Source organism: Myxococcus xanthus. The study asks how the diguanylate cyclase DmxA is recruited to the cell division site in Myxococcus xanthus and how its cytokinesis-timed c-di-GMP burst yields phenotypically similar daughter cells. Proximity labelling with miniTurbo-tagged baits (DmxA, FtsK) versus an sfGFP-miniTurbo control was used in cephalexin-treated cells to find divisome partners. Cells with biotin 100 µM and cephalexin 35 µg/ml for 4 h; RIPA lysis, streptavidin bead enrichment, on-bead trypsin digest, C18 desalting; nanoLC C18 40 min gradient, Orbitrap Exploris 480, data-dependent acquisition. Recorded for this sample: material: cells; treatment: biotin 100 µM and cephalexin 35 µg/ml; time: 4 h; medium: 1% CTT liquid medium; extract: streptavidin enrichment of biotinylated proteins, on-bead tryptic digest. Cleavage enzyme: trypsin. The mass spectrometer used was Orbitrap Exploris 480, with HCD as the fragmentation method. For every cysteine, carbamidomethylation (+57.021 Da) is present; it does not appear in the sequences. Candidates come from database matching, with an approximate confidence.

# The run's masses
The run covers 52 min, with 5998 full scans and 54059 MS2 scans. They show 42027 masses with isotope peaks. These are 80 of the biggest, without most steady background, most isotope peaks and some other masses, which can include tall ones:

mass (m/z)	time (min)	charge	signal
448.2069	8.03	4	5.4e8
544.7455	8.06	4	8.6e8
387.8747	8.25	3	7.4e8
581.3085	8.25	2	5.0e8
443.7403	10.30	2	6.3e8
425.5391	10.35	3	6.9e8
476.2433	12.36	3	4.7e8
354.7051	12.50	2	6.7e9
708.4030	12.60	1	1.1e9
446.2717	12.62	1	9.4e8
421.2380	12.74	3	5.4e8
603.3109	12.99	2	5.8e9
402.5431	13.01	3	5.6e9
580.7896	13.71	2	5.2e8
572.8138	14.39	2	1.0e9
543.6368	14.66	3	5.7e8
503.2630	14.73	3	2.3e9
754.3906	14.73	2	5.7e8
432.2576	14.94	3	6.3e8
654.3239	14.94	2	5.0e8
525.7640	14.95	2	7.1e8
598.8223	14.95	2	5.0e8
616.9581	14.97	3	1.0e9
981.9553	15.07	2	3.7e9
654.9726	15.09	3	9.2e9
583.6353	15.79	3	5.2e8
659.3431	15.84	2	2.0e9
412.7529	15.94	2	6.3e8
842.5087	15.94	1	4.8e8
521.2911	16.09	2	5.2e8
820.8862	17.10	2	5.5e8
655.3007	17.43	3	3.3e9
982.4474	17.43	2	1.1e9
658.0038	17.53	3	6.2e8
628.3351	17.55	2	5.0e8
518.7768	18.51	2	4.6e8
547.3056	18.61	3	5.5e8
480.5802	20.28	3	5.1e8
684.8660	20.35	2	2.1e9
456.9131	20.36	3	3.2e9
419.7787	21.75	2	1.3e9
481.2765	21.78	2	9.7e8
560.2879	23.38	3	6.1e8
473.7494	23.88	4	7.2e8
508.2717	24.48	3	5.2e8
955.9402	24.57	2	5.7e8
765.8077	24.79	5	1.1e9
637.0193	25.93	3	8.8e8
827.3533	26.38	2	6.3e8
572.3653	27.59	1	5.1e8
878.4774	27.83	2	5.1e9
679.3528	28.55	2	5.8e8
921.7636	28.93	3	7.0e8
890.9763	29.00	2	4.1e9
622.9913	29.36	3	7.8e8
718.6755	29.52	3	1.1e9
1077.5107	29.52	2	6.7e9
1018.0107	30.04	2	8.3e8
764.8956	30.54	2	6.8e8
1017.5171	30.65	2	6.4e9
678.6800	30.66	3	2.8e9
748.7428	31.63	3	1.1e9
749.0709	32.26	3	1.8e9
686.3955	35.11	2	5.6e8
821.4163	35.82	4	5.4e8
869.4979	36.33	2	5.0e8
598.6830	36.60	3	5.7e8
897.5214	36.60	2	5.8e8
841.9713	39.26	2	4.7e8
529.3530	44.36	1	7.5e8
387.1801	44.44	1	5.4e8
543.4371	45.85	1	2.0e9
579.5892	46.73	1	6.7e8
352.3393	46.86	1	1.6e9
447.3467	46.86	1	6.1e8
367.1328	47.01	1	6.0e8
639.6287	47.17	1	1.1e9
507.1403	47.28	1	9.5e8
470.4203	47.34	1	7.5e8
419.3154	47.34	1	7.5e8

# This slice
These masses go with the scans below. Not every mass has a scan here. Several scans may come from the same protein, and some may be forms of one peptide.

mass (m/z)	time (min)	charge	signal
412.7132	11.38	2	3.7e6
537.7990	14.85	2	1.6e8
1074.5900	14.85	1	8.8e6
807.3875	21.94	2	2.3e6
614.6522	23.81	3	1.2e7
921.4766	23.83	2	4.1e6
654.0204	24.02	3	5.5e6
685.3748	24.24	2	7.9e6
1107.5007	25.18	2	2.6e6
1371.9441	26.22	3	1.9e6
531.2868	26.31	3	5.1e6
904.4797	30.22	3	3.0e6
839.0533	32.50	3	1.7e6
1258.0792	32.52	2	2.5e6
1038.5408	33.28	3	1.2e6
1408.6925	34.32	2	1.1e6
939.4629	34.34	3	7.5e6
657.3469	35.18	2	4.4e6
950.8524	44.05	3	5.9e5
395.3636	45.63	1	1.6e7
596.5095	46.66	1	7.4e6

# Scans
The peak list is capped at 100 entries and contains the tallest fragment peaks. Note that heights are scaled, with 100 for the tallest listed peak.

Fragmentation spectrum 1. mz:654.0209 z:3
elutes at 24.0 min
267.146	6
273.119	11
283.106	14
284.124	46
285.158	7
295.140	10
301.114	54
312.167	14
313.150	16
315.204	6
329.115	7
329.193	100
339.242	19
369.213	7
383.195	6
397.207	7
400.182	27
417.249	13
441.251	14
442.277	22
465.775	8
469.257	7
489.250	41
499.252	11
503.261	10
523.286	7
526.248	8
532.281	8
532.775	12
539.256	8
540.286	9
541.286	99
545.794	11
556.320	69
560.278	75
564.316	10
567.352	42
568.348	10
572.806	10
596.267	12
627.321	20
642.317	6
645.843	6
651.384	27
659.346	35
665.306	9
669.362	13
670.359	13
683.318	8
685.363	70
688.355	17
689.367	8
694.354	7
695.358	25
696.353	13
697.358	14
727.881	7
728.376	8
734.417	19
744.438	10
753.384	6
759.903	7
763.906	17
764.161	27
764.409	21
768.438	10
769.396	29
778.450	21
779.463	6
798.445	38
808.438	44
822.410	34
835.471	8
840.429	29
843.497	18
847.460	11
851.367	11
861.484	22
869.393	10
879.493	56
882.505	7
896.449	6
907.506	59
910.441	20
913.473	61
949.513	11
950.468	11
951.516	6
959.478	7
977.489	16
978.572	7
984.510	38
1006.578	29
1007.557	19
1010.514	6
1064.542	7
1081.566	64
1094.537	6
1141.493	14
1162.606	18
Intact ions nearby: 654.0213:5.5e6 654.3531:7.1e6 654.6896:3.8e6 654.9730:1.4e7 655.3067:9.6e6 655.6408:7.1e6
Explained peaks: 329.193 -> y3, 442.277 -> y4, 556.320 -> y5, 685.363 -> y6, 798.445 -> y7, 913.473 -> y8, 984.510 -> y9, 1081.566 -> y10, 541.286 -> y10^2+, 697.358 -> y14^2+, 567.352 -> b5, 778.450 -> b8, 879.493 -> b9, 1162.606 -> b12, 312.167 -> y3-17, 896.449 -> y8-17, 1064.542 -> y10-17, 532.281 -> y10-18^2+, 532.775 -> y10-17^2+, 688.355 -> y14-18^2+, 861.484 -> b9-18, 572.806 -> b12-18^2+, 694.354 -> b14-17^2+, 284.124 -> int PAD, 313.150 -> int PGGT, 339.242 -> int IKP, 397.207 -> int PADL, 523.286 -> int PIPGGT, 526.248 -> int PADLE
Candidate: DIKPIPGGTPADLENLPGR
Reliability: 99%
Other contenders: none close
Likely co-fragmented peptide: AAYHIAPEGVSQGLFAAQK, charge 3, m/z 653.34; its peaks: 417.249 -> y4, 564.316 -> y5, 627.321 -> b6, 734.417 -> y7, 910.441 -> b9, 949.513 -> y9

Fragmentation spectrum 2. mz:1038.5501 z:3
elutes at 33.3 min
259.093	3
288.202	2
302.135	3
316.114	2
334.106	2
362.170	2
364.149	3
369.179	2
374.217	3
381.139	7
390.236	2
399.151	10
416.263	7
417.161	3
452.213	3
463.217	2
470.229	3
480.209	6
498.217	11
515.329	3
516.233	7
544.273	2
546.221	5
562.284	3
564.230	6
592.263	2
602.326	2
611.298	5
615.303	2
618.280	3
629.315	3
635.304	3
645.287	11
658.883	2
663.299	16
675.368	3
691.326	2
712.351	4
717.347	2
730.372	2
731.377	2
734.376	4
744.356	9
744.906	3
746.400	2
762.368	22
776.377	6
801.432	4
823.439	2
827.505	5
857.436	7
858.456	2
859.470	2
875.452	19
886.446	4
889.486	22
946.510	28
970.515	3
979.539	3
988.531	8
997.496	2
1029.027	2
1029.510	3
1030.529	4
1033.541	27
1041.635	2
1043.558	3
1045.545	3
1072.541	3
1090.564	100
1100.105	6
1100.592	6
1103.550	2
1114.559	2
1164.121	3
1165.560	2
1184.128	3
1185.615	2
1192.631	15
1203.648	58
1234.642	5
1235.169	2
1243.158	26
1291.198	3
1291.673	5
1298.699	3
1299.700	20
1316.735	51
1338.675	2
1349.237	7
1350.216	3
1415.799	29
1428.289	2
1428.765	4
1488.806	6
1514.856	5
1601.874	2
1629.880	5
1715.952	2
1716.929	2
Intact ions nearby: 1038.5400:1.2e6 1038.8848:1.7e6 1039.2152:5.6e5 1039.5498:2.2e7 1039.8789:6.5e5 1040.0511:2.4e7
Explained peaks: 390.236 -> y3, 827.505 -> y8, 1041.635 -> y10, 658.883 -> y13^2+, 1488.806 -> y15, 744.906 -> y15^2+, 1601.874 -> y16, 1715.952 -> y17, 1100.105 -> y21^2+, 1164.121 -> y22^2+, 1192.631 -> y23^2+, 1243.158 -> y24^2+, 1299.700 -> y25^2+, 1349.237 -> y26^2+, 259.093 -> b2, 316.114 -> b3, 417.161 -> b4, 516.233 -> b5, 629.315 -> b6, 730.372 -> b7, 970.515 -> y19-17^2+, 1184.128 -> y23-17^2+, 1234.642 -> y24-17^2+, 1291.198 -> y25-17^2+, 399.151 -> b4-18, 498.217 -> b5-18, 611.298 -> b6-18, 712.351 -> b7-18
Candidate: EEGTVITGQNQLQNLGDFGATLGGPILKDK
Reliability: 90%
Other contenders: none close

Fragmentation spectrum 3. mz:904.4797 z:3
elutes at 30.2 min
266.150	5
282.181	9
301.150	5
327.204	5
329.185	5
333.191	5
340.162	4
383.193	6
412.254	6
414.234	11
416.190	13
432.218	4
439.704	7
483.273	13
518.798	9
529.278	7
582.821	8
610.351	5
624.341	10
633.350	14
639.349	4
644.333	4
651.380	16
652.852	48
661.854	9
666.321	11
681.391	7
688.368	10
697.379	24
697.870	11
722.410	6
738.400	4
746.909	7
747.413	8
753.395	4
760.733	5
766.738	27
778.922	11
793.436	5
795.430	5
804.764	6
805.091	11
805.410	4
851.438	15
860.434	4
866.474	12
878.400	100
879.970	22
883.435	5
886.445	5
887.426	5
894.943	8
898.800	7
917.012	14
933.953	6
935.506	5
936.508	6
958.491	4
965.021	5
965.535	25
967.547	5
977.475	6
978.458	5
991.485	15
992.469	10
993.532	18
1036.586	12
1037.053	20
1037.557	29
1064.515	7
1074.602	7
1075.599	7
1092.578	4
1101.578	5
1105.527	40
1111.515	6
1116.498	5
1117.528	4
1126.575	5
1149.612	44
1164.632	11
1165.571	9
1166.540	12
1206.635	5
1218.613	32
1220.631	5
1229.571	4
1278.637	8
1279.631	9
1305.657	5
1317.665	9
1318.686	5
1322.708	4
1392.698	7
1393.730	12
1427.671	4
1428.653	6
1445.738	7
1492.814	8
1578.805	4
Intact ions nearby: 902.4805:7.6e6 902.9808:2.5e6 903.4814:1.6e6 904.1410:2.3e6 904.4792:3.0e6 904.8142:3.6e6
Explained peaks: 795.430 -> y7, 1064.515 -> y10, 1220.631 -> y11, 1392.698 -> y13, 753.395 -> y14^2+, 879.970 -> y17^2+, 936.508 -> y18^2+, 965.021 -> y19^2+, 993.532 -> y20^2+, 1037.053 -> y21^2+, 1149.612 -> y23^2+, 414.234 -> b4, 639.349 -> b6, 1206.635 -> b13, 1092.578 -> y22-17^2+, 282.181 -> b3-18, 935.506 -> b10-18, 898.800 -> prec-17^3+, 1037.557 -> y21^2+ isotope
Candidate: LSVNPQSGGLPGVLATRPGDFGLTETK
Reliability: 90%
Other contenders: none close
Likely co-fragmented peptide: LPVGSGVAGQVAQTGAVINIPDAYADAR, charge 3, m/z 904.14; its peaks: 432.218 -> y4, 610.351 -> b7, 666.321 -> y6, 681.391 -> b8, 866.474 -> b10, 878.400 -> y8, 965.535 -> b11, 991.485 -> y9, 1105.527 -> y10, 1164.632 -> b13, 1218.613 -> y11, 1322.708 -> b15, 1393.730 -> b16, 1445.738 -> y14, 1492.814 -> b17

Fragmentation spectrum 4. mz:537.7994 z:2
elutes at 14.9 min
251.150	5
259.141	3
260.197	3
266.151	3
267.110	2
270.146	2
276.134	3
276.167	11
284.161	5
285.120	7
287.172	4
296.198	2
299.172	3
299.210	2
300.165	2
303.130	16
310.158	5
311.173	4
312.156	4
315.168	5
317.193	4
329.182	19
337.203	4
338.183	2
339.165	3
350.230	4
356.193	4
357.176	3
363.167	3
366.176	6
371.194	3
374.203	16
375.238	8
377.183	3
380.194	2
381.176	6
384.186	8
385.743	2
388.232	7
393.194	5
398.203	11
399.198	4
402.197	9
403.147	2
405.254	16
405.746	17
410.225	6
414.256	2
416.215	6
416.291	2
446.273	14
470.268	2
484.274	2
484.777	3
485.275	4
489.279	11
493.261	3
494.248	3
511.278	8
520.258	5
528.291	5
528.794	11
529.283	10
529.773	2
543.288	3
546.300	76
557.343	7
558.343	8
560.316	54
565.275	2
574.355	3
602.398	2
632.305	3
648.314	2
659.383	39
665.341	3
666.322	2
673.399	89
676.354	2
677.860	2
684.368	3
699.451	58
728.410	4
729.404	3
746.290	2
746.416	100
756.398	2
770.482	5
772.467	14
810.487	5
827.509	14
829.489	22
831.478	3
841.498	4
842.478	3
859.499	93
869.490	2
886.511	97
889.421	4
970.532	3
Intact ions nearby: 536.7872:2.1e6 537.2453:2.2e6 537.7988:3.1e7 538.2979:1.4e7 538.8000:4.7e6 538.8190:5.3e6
Explained peaks: 276.167 -> y2, 375.238 -> y3, 446.273 -> y4, 560.316 -> y5, 673.399 -> y6, 337.203 -> y6^2+, 772.467 -> y7, 829.489 -> y8, 886.511 -> y9, 303.130 -> b4, 402.197 -> b5, 259.141 -> y2-17, 543.288 -> y5-17, 869.490 -> y9-17, 970.532 -> y10-17, 485.275 -> y10-18^2+, 285.120 -> b4-18, 384.186 -> b5-18, 374.203 -> a5, 528.794 -> prec-18^2+, 529.283 -> prec-17^2+, 299.172 -> int INA, 315.168 -> int TGGV
Candidate: STGGVINAVTR
Reliability: 99%
Other contenders: none close
Likely co-fragmented peptide: SQLSLGTAAAR, charge 2, m/z 537.80; its peaks: 317.193 -> y3, 329.182 -> b3, 388.232 -> y4, 416.215 -> b4, 489.279 -> y5, 546.300 -> y6, 659.383 -> y7, 746.416 -> y8, 859.499 -> y9

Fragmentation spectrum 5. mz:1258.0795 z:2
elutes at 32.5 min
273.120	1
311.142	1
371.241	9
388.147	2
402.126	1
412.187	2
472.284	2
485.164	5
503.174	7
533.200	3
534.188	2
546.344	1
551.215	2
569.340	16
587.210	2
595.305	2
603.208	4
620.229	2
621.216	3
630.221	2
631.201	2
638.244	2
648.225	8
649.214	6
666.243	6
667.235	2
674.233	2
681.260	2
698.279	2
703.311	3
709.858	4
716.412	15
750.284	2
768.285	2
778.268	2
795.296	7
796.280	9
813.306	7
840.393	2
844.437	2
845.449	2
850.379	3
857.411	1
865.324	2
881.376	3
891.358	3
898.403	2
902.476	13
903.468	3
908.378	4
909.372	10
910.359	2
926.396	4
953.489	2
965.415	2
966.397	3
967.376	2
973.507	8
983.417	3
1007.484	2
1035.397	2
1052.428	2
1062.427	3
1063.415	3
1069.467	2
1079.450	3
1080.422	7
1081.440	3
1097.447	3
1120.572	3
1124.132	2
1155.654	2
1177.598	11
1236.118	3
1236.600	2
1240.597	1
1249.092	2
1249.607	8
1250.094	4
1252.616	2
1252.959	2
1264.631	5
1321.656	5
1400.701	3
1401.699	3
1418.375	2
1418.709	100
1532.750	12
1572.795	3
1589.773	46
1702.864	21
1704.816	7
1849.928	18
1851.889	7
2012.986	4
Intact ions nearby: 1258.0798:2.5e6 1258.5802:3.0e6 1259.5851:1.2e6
Explained peaks: 371.241 -> y3, 472.284 -> y4, 569.340 -> y5, 716.412 -> y6, 845.449 -> y7, 902.476 -> y8, 973.507 -> y9, 1120.572 -> y10, 1177.598 -> y11, 1264.631 -> y12, 1321.656 -> y13, 1418.709 -> y14, 709.858 -> y14^2+, 1532.750 -> y15, 1589.773 -> y16, 1702.864 -> y17, 1849.928 -> y18, 2012.986 -> y19, 402.126 -> b4, 503.174 -> b5, 666.243 -> b6, 813.306 -> b7, 926.396 -> b8, 983.417 -> b9, 1097.447 -> b10, 1400.701 -> y14-18, 1401.699 -> y14-17, 485.164 -> b5-18, 648.225 -> b6-18, 649.214 -> b6-17, 795.296 -> b7-18, 796.280 -> b7-17, 908.378 -> b8-18, 909.372 -> b8-17, 965.415 -> b9-18, 966.397 -> b9-17, 1079.450 -> b10-18, 1080.422 -> b10-17, 638.244 -> a6, 1069.467 -> a10, 1249.092 -> prec-18^2+, 273.120 -> int GNT, 311.142 -> int YF, 388.147 -> int DGNT, 412.187 -> int TYF
Candidate: DDGNTYFLGNPGSGFAGEFPTPVR
Reliability: 99%
Other contenders: none close

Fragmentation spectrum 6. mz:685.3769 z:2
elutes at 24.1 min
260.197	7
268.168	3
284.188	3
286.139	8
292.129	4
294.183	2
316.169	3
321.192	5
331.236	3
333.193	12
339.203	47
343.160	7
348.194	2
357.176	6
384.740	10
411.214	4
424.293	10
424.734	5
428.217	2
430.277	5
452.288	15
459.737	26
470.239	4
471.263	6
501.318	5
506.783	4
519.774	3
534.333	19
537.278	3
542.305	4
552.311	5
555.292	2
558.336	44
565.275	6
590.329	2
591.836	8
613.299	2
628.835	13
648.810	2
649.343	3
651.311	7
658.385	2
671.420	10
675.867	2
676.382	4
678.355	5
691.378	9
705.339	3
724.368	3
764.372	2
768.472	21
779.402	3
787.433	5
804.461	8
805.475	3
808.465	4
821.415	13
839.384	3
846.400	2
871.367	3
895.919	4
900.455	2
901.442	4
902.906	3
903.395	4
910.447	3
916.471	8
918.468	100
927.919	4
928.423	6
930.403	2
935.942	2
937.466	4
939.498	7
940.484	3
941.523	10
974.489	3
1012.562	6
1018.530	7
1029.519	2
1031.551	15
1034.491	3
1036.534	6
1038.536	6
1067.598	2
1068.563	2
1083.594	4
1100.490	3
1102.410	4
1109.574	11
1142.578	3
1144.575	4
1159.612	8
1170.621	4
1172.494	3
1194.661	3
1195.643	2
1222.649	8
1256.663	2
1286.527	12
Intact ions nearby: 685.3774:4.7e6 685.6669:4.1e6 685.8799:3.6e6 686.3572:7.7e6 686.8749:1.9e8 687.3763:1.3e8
Explained peaks: 552.311 -> y4, 724.368 -> y6, 821.415 -> y7, 411.214 -> y7^2+, 918.468 -> y8, 459.737 -> y8^2+, 1031.551 -> y9, 1159.612 -> y10, 1256.663 -> y11, 628.835 -> y11^2+, 339.203 -> b3, 452.288 -> b4, 1195.643 -> b11, 900.455 -> y8-18, 901.442 -> y8-17, 1142.578 -> y10-17, 321.192 -> b3-18, 424.293 -> a4
Candidate: IPQLPPGDYTLR
Reliability: 99%
Other contenders: none close
Likely co-fragmented peptide: ADVAAHITGTVWK, charge 2, m/z 684.86; its peaks: 286.139 -> b3, 333.193 -> y2, 357.176 -> b4, 428.217 -> b5, 565.275 -> b6, 590.329 -> y5, 678.355 -> b7, 691.378 -> y6, 779.402 -> b8, 804.461 -> y7, 941.523 -> y8, 1012.562 -> y9, 1083.594 -> y10

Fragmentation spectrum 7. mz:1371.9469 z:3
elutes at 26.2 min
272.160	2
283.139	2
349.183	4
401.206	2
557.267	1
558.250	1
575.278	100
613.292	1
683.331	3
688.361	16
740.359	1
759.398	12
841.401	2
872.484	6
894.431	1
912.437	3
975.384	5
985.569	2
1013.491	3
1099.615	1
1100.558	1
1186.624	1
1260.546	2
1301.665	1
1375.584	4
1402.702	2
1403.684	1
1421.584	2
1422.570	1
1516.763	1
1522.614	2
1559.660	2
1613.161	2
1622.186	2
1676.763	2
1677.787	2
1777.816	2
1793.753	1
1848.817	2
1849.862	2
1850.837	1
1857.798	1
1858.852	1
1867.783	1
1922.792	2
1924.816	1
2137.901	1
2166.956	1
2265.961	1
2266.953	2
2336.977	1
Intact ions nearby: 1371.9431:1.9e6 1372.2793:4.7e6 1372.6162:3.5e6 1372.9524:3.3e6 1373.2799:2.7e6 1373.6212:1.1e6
Explained peaks: 349.183 -> y3, 575.278 -> y5, 688.361 -> y6, 759.398 -> y7, 872.484 -> y8, 985.569 -> y9, 1099.615 -> y10, 1186.624 -> y11, 1301.665 -> y12, 1402.702 -> y13, 1516.763 -> y14, 1676.763 -> y15, 1777.816 -> y16, 272.160 -> b3, 401.206 -> b4, 683.331 -> b7, 740.359 -> b8, 841.401 -> b9, 912.437 -> b10, 1013.491 -> b11, 1260.546 -> b13, 1375.584 -> b14, 1559.660 -> b16, 1793.753 -> b18, 1922.792 -> b19, 2137.901 -> b21, 2265.961 -> b22, 2336.977 -> b23, 557.267 -> y5-18, 558.250 -> y5-17, 1848.817 -> y35-17^2+, 894.431 -> b10-18, 283.139 -> int PGQ, 2266.953 -> b22 isotope
Candidate: SLAEPGQGTATSCDPSSFESQQATCNTDSNLLAIPESSR
Reliability: 99%
Other contenders: none close

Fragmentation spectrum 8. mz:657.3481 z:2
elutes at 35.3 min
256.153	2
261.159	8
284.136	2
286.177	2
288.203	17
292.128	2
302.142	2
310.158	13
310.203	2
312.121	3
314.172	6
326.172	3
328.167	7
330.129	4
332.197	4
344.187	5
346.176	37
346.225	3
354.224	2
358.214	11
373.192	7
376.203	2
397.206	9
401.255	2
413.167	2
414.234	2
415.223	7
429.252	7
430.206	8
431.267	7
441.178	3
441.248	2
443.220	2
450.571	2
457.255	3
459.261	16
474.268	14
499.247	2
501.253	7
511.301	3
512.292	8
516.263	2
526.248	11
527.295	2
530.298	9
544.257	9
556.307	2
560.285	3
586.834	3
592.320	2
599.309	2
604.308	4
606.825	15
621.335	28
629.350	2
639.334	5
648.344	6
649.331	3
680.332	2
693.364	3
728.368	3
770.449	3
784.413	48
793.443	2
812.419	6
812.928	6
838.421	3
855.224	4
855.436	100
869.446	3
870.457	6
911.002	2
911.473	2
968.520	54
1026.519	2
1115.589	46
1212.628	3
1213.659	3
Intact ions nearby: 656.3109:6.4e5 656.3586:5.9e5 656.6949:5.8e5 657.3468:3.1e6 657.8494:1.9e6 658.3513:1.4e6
Explained peaks: 288.203 -> y2, 474.268 -> y4, 621.335 -> y5, 855.436 -> y7, 968.520 -> y8, 1115.589 -> y9, 606.825 -> y10^2+, 346.176 -> b3, 459.261 -> b4, 530.298 -> b5, 693.364 -> b6, 604.308 -> y5-17, 328.167 -> b3-18, 441.248 -> b4-18, 512.292 -> b5-18, 431.267 -> a4, 648.344 -> prec-18^2+, 261.159 -> int FL, 332.197 -> int FLA, 358.214 -> int PFL, 429.252 -> int PFLA
Candidate: TPFLAYFGELR
Reliability: 99%
Other contenders: none close

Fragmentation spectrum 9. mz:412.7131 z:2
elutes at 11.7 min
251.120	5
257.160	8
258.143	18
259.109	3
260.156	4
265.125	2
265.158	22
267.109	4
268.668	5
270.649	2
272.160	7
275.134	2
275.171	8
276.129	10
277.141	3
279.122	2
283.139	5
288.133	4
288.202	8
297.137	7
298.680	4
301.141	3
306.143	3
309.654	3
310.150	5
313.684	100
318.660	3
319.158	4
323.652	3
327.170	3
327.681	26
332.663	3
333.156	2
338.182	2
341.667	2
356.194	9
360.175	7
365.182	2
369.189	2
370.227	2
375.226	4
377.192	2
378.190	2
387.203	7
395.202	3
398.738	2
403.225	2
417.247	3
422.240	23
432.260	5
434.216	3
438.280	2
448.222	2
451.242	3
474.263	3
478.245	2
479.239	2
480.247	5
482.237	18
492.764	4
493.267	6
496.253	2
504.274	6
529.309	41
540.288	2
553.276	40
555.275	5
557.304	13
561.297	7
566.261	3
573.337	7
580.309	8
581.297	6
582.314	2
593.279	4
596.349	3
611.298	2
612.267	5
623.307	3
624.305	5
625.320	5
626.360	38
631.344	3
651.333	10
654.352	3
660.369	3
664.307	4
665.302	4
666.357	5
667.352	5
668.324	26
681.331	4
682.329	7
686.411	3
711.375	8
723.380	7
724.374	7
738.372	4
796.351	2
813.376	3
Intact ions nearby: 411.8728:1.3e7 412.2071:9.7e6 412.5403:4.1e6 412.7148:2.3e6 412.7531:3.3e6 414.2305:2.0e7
Explained peaks: 482.237 -> y4, 553.276 -> y5, 277.141 -> y5^2+, 666.357 -> y6, 723.380 -> y7, 272.160 -> b3
Candidate: TGLAGYSR
Reliability: 90%
Other contenders: none close
Likely co-fragmented peptide: KHETNAMFQK, charge 3, m/z 411.87; its peaks: 275.171 -> y2, 395.202 -> b3, 422.240 -> y3, 496.253 -> b4, 681.331 -> b6

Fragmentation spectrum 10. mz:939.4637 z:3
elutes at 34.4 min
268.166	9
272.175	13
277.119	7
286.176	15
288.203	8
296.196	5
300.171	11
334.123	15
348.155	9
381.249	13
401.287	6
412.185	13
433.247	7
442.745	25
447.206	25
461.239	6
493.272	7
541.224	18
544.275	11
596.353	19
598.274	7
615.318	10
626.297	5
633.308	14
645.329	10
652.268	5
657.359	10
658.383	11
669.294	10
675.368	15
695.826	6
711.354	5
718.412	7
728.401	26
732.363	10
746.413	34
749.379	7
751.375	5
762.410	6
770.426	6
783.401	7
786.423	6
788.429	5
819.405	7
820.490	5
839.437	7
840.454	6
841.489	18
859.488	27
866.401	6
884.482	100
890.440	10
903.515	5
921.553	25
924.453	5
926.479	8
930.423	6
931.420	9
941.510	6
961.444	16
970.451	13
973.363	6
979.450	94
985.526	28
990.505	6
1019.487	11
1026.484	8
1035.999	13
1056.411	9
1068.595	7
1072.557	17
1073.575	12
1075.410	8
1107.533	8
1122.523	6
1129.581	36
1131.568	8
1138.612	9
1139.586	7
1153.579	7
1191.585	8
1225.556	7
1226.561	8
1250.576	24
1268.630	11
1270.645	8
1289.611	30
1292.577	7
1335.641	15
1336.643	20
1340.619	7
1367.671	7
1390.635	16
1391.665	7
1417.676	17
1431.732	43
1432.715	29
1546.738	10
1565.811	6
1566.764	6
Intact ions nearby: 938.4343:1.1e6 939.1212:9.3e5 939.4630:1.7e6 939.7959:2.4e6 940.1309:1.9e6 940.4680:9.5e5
Explained peaks: 288.203 -> y2, 401.287 -> y3, 658.383 -> y5, 884.482 -> y7, 442.745 -> y7^2+, 985.526 -> y8, 493.272 -> y8^2+, 1072.557 -> y9, 1129.581 -> y10, 1289.611 -> y11, 1417.676 -> y13, 1546.738 -> y14, 866.401 -> y16^2+, 979.450 -> y18^2+, 1035.999 -> y19^2+, 286.176 -> b3, 675.368 -> b6, 746.413 -> b7, 859.488 -> b8, 1270.645 -> b12, 970.451 -> y18-18^2+, 268.166 -> b3-18, 381.249 -> b4-18, 657.359 -> b6-18, 728.401 -> b7-18, 841.489 -> b8-18, 718.412 -> a7, 277.119 -> int FE, 348.155 -> int FEA, 412.185 -> int PEGQ, 461.239 -> int LFEA, 541.224 -> int PEGQE
Candidate: ALTLFEALPEGQEGACGSTPEEQLLR
Reliability: 99%
Other contenders: none close

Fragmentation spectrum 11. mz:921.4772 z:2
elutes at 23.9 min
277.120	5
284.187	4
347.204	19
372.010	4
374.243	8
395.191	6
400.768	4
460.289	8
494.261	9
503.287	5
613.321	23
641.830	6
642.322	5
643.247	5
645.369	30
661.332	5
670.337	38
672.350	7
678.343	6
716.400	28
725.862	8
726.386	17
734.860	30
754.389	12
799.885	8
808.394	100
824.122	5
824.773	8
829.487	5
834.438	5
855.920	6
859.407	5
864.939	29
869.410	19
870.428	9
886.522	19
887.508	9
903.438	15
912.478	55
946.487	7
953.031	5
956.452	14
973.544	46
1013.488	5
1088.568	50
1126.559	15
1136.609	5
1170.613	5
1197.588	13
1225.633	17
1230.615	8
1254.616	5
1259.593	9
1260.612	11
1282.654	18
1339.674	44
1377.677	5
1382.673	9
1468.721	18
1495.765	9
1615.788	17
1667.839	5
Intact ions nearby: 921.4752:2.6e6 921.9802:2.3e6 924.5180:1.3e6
Explained peaks: 347.204 -> y3, 460.289 -> y4, 645.369 -> y6, 716.400 -> y7, 829.487 -> y8, 886.522 -> y9, 973.544 -> y10, 1088.568 -> y11, 1225.633 -> y12, 613.321 -> y12^2+, 1282.654 -> y13, 641.830 -> y13^2+, 1339.674 -> y14, 670.337 -> y14^2+, 1468.721 -> y15, 734.860 -> y15^2+, 1615.788 -> y16, 808.394 -> y16^2+, 864.939 -> y17^2+, 374.243 -> b3, 503.287 -> b4, 754.389 -> b7, 869.410 -> b8, 956.452 -> b9, 1126.559 -> b11, 1197.588 -> b12, 1254.616 -> b13, 1382.673 -> b14, 1495.765 -> b15, 1667.839 -> b17, 834.438 -> b17^2+, 661.332 -> y14-18^2+, 725.862 -> y15-18^2+, 799.885 -> y16-17^2+, 855.920 -> y17-18^2+, 912.478 -> prec-18^2+, 277.120 -> int FE
Candidate: ILFEGGHDSGLAGQITAR
Reliability: 99%
Other contenders: none close

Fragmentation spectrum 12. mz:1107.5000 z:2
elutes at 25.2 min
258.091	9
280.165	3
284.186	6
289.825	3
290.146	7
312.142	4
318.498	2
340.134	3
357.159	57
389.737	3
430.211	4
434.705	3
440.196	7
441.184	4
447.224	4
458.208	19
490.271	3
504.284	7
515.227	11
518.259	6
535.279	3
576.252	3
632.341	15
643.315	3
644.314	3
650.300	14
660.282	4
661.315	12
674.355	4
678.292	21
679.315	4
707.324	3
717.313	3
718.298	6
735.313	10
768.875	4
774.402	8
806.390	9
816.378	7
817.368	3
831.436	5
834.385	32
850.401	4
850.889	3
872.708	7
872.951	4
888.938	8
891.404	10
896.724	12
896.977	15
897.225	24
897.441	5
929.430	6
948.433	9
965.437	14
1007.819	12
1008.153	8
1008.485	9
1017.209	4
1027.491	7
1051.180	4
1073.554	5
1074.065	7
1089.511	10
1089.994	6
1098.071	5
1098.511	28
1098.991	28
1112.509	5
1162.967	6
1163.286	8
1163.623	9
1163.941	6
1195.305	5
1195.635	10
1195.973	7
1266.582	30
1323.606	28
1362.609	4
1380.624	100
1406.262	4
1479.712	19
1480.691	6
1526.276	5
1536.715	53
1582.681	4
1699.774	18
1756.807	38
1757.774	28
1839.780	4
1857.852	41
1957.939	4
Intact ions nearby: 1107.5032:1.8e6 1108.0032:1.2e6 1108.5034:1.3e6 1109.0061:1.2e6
Explained peaks: 290.146 -> y2, 504.284 -> y4, 632.341 -> y5, 965.437 -> y8, 1112.509 -> y9, 1266.582 -> y11, 1323.606 -> y12, 1479.712 -> y14, 1536.715 -> y15, 1699.774 -> y16, 850.401 -> y16^2+, 1756.807 -> y17, 1857.852 -> y18, 929.430 -> y18^2+, 1027.491 -> y20^2+, 258.091 -> b2, 357.159 -> b3, 458.208 -> b4, 515.227 -> b5, 678.292 -> b6, 735.313 -> b7, 834.385 -> b8, 891.404 -> b9, 948.433 -> b10, 1380.624 -> b14, 1582.681 -> b16, 817.368 -> y7-17, 576.252 -> y10-18^2+, 440.196 -> b4-18, 660.282 -> b6-18, 717.313 -> b7-18, 816.378 -> b8-18, 1362.609 -> b14-18, 430.211 -> a4, 650.300 -> a6, 707.324 -> a7, 806.390 -> a8, 1098.511 -> prec-18^2+, 1098.991 -> prec-17^2+, 518.259 -> int PVTGY
Candidate: CPVTGYGVGGPGFMSDQTLDR
Reliability: 99%
Other contenders: none close

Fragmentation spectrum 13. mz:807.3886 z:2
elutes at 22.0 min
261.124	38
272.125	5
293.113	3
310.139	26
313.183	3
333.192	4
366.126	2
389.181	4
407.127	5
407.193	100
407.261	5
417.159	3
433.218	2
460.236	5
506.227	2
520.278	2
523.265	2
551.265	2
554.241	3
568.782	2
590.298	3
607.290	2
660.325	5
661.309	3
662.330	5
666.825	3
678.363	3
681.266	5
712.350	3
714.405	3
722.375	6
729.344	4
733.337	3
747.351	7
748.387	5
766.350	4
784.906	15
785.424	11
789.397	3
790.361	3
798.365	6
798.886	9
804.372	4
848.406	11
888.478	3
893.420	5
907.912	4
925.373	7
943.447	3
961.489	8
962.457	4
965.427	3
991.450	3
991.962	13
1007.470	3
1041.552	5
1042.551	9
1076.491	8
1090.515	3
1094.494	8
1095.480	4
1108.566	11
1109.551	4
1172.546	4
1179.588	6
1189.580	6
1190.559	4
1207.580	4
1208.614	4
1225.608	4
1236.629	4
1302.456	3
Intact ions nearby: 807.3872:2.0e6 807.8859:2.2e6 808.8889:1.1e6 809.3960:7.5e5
Explained peaks: 523.265 -> y4, 660.325 -> y5, 747.351 -> y6, 848.406 -> y7, 961.489 -> y8, 1108.566 -> y9, 1179.588 -> y10, 590.298 -> y10^2+, 729.344 -> y12^2+, 272.125 -> b3, 506.227 -> b5, 798.886 -> prec-17^2+
Candidate: VGDYAFLTSHAYNR
Reliability: 99%
Other contenders: none close

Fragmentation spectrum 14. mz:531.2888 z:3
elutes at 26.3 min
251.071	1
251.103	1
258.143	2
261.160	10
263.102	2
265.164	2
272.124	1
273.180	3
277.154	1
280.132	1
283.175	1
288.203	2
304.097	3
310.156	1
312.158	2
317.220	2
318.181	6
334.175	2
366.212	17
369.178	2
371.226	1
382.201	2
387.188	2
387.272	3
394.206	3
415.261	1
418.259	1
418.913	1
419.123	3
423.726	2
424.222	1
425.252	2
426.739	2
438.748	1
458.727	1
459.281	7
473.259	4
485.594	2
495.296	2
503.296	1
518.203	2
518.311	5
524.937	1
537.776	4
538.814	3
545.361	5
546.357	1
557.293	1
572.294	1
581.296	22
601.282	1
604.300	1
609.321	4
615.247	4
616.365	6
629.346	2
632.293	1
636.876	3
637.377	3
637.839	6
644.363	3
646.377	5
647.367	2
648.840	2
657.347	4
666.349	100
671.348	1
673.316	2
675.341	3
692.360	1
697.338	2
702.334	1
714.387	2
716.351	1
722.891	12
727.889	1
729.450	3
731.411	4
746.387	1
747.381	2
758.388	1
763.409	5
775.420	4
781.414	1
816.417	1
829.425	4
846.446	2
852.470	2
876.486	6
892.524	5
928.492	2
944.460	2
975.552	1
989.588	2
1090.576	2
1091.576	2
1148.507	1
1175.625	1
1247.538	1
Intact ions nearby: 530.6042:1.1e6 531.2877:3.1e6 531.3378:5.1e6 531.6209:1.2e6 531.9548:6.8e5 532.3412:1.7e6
Explained peaks: 273.180 -> y4^2+, 731.411 -> y6, 366.212 -> y6^2+, 846.446 -> y7, 423.726 -> y7^2+, 473.259 -> y8^2+, 537.776 -> y9^2+, 581.296 -> y10^2+, 637.839 -> y11^2+, 666.349 -> y12^2+, 722.891 -> y13^2+, 261.160 -> b2, 318.181 -> b3, 714.387 -> y6-17, 928.492 -> y8-17, 572.294 -> y10-18^2+, 657.347 -> y12-18^2+, 258.143 -> int GLS, 371.226 -> int LGLS, 387.188 -> int GLSE
Candidate: FLGLSEVDADTLRR
Reliability: 90%
Other contenders: none close

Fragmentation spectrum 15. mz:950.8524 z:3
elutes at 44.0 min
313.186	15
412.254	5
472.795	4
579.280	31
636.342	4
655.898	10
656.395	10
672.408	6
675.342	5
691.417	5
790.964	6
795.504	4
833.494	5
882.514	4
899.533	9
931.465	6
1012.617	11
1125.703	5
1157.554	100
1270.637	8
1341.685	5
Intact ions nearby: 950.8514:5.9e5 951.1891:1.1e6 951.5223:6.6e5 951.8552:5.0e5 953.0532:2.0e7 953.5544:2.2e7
Explained peaks: 675.342 -> y6, 931.465 -> y9, 1157.554 -> y11, 579.280 -> y11^2+, 1270.637 -> y12, 1341.685 -> y13, 313.186 -> b3, 412.254 -> b4, 672.408 -> b6, 899.533 -> b8, 1012.617 -> b9, 1125.703 -> b10, 882.514 -> b8-17
Candidate: LAQVFLNLLINAAQALPEGQAGTNEVR
Reliability: 90%
Other contenders: none close

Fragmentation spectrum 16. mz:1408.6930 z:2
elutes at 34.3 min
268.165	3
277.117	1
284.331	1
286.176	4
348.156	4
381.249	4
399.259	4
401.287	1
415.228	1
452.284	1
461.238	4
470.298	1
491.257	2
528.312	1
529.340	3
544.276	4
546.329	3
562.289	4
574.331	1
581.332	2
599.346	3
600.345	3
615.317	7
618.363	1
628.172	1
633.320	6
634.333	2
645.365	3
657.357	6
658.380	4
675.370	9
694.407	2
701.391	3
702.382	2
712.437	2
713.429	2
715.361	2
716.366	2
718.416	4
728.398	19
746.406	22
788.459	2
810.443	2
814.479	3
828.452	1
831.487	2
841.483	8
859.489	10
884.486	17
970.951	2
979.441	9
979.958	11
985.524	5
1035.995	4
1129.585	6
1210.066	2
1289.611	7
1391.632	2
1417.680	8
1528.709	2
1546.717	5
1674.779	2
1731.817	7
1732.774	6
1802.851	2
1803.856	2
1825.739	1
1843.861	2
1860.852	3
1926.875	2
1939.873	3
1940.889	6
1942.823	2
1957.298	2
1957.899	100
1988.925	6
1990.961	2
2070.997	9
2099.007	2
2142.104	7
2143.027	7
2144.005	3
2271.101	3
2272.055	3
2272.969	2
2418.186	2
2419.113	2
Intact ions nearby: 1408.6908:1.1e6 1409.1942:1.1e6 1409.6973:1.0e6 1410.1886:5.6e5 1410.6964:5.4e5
The same neutral mass as scan 10, at another charge and at about the same time. Shared peaks include that scan's y7, y8, y10, y11, y13, y14, y18^2+ and y19^2+.
Explained peaks: 401.287 -> y3, 529.340 -> y4, 658.380 -> y5, 884.486 -> y7, 985.524 -> y8, 1129.585 -> y10, 1289.611 -> y11, 1417.680 -> y13, 1546.717 -> y14, 1674.779 -> y15, 1731.817 -> y16, 1860.852 -> y17, 1957.899 -> y18, 979.441 -> y18^2+, 2070.997 -> y19, 1035.995 -> y19^2+, 2271.101 -> y21, 286.176 -> b3, 399.259 -> b4, 546.329 -> b5, 675.370 -> b6, 746.406 -> b7, 859.489 -> b8, 1528.709 -> y14-18, 1939.873 -> y18-18, 1940.889 -> y18-17, 970.951 -> y18-17^2+, 268.165 -> b3-18, 381.249 -> b4-18, 528.312 -> b5-18, 657.357 -> b6-18, 728.398 -> b7-18, 841.483 -> b8-18, 718.416 -> a7, 277.117 -> int FE, 348.156 -> int FEA, 461.238 -> int LFEA
Candidate: ALTLFEALPEGQEGACGSTPEEQLLR
Reliability: 99%
Other contenders: none close

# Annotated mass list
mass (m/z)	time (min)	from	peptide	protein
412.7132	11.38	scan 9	TGLAGYSR	oar
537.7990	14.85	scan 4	STGGVINAVTR	oar
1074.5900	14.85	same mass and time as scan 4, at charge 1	STGGVINAVTR	oar
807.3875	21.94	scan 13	VGDYAFLTSHAYNR	Uncharacterized protein (A0AAE6FXW2)
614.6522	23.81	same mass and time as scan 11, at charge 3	ILFEGGHDSGLAGQITAR	Aldolase (A0A7Y4IH28)
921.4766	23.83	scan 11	ILFEGGHDSGLAGQITAR	Aldolase (A0A7Y4IH28)
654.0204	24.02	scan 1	DIKPIPGGTPADLENLPGR	oar
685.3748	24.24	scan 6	IPQLPPGDYTLR	oar
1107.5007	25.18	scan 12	CPVTGYGVGGPGFMSDQTLDR	a variant or close relative of oar
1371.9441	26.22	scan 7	SLAEPGQGTATSCDPSSFESQQATCNTDSNLLAIPESSR	oar
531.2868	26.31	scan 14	FLGLSEVDADTLRR	Oxidoreductase, aldo/keto reductase family (Q1DFJ0)
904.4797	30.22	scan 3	LSVNPQSGGLPGVLATRPGDFGLTETK	oar
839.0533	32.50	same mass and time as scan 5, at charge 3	DDGNTYFLGNPGSGFAGEFPTPVR	oar
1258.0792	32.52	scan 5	DDGNTYFLGNPGSGFAGEFPTPVR	oar
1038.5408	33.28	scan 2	EEGTVITGQNQLQNLGDFGATLGGPILKDK	oar
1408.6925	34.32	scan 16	ALTLFEALPEGQEGACGSTPEEQLLR	a variant or close relative of oar
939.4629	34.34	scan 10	ALTLFEALPEGQEGACGSTPEEQLLR	a variant or close relative of oar
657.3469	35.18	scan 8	TPFLAYFGELR	Uncharacterized protein (A0AAE6FXW2)
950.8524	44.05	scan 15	LAQVFLNLLINAAQALPEGQAGTNEVR	mokA
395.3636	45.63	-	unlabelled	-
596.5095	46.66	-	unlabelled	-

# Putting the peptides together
- Scans 1, 2, 3, 4, 5, 6, 7, 9, 10, 12 and 16: 10 peptides of TonB-dependent transporter Oar (oar, P38370) or of its close relatives.
- Scans 8 and 13: 2 peptides of Uncharacterized protein (BHS09_09940, A0AAE6FXW2). These scans cover residues 175-188 and 196-206 of its 358 residues.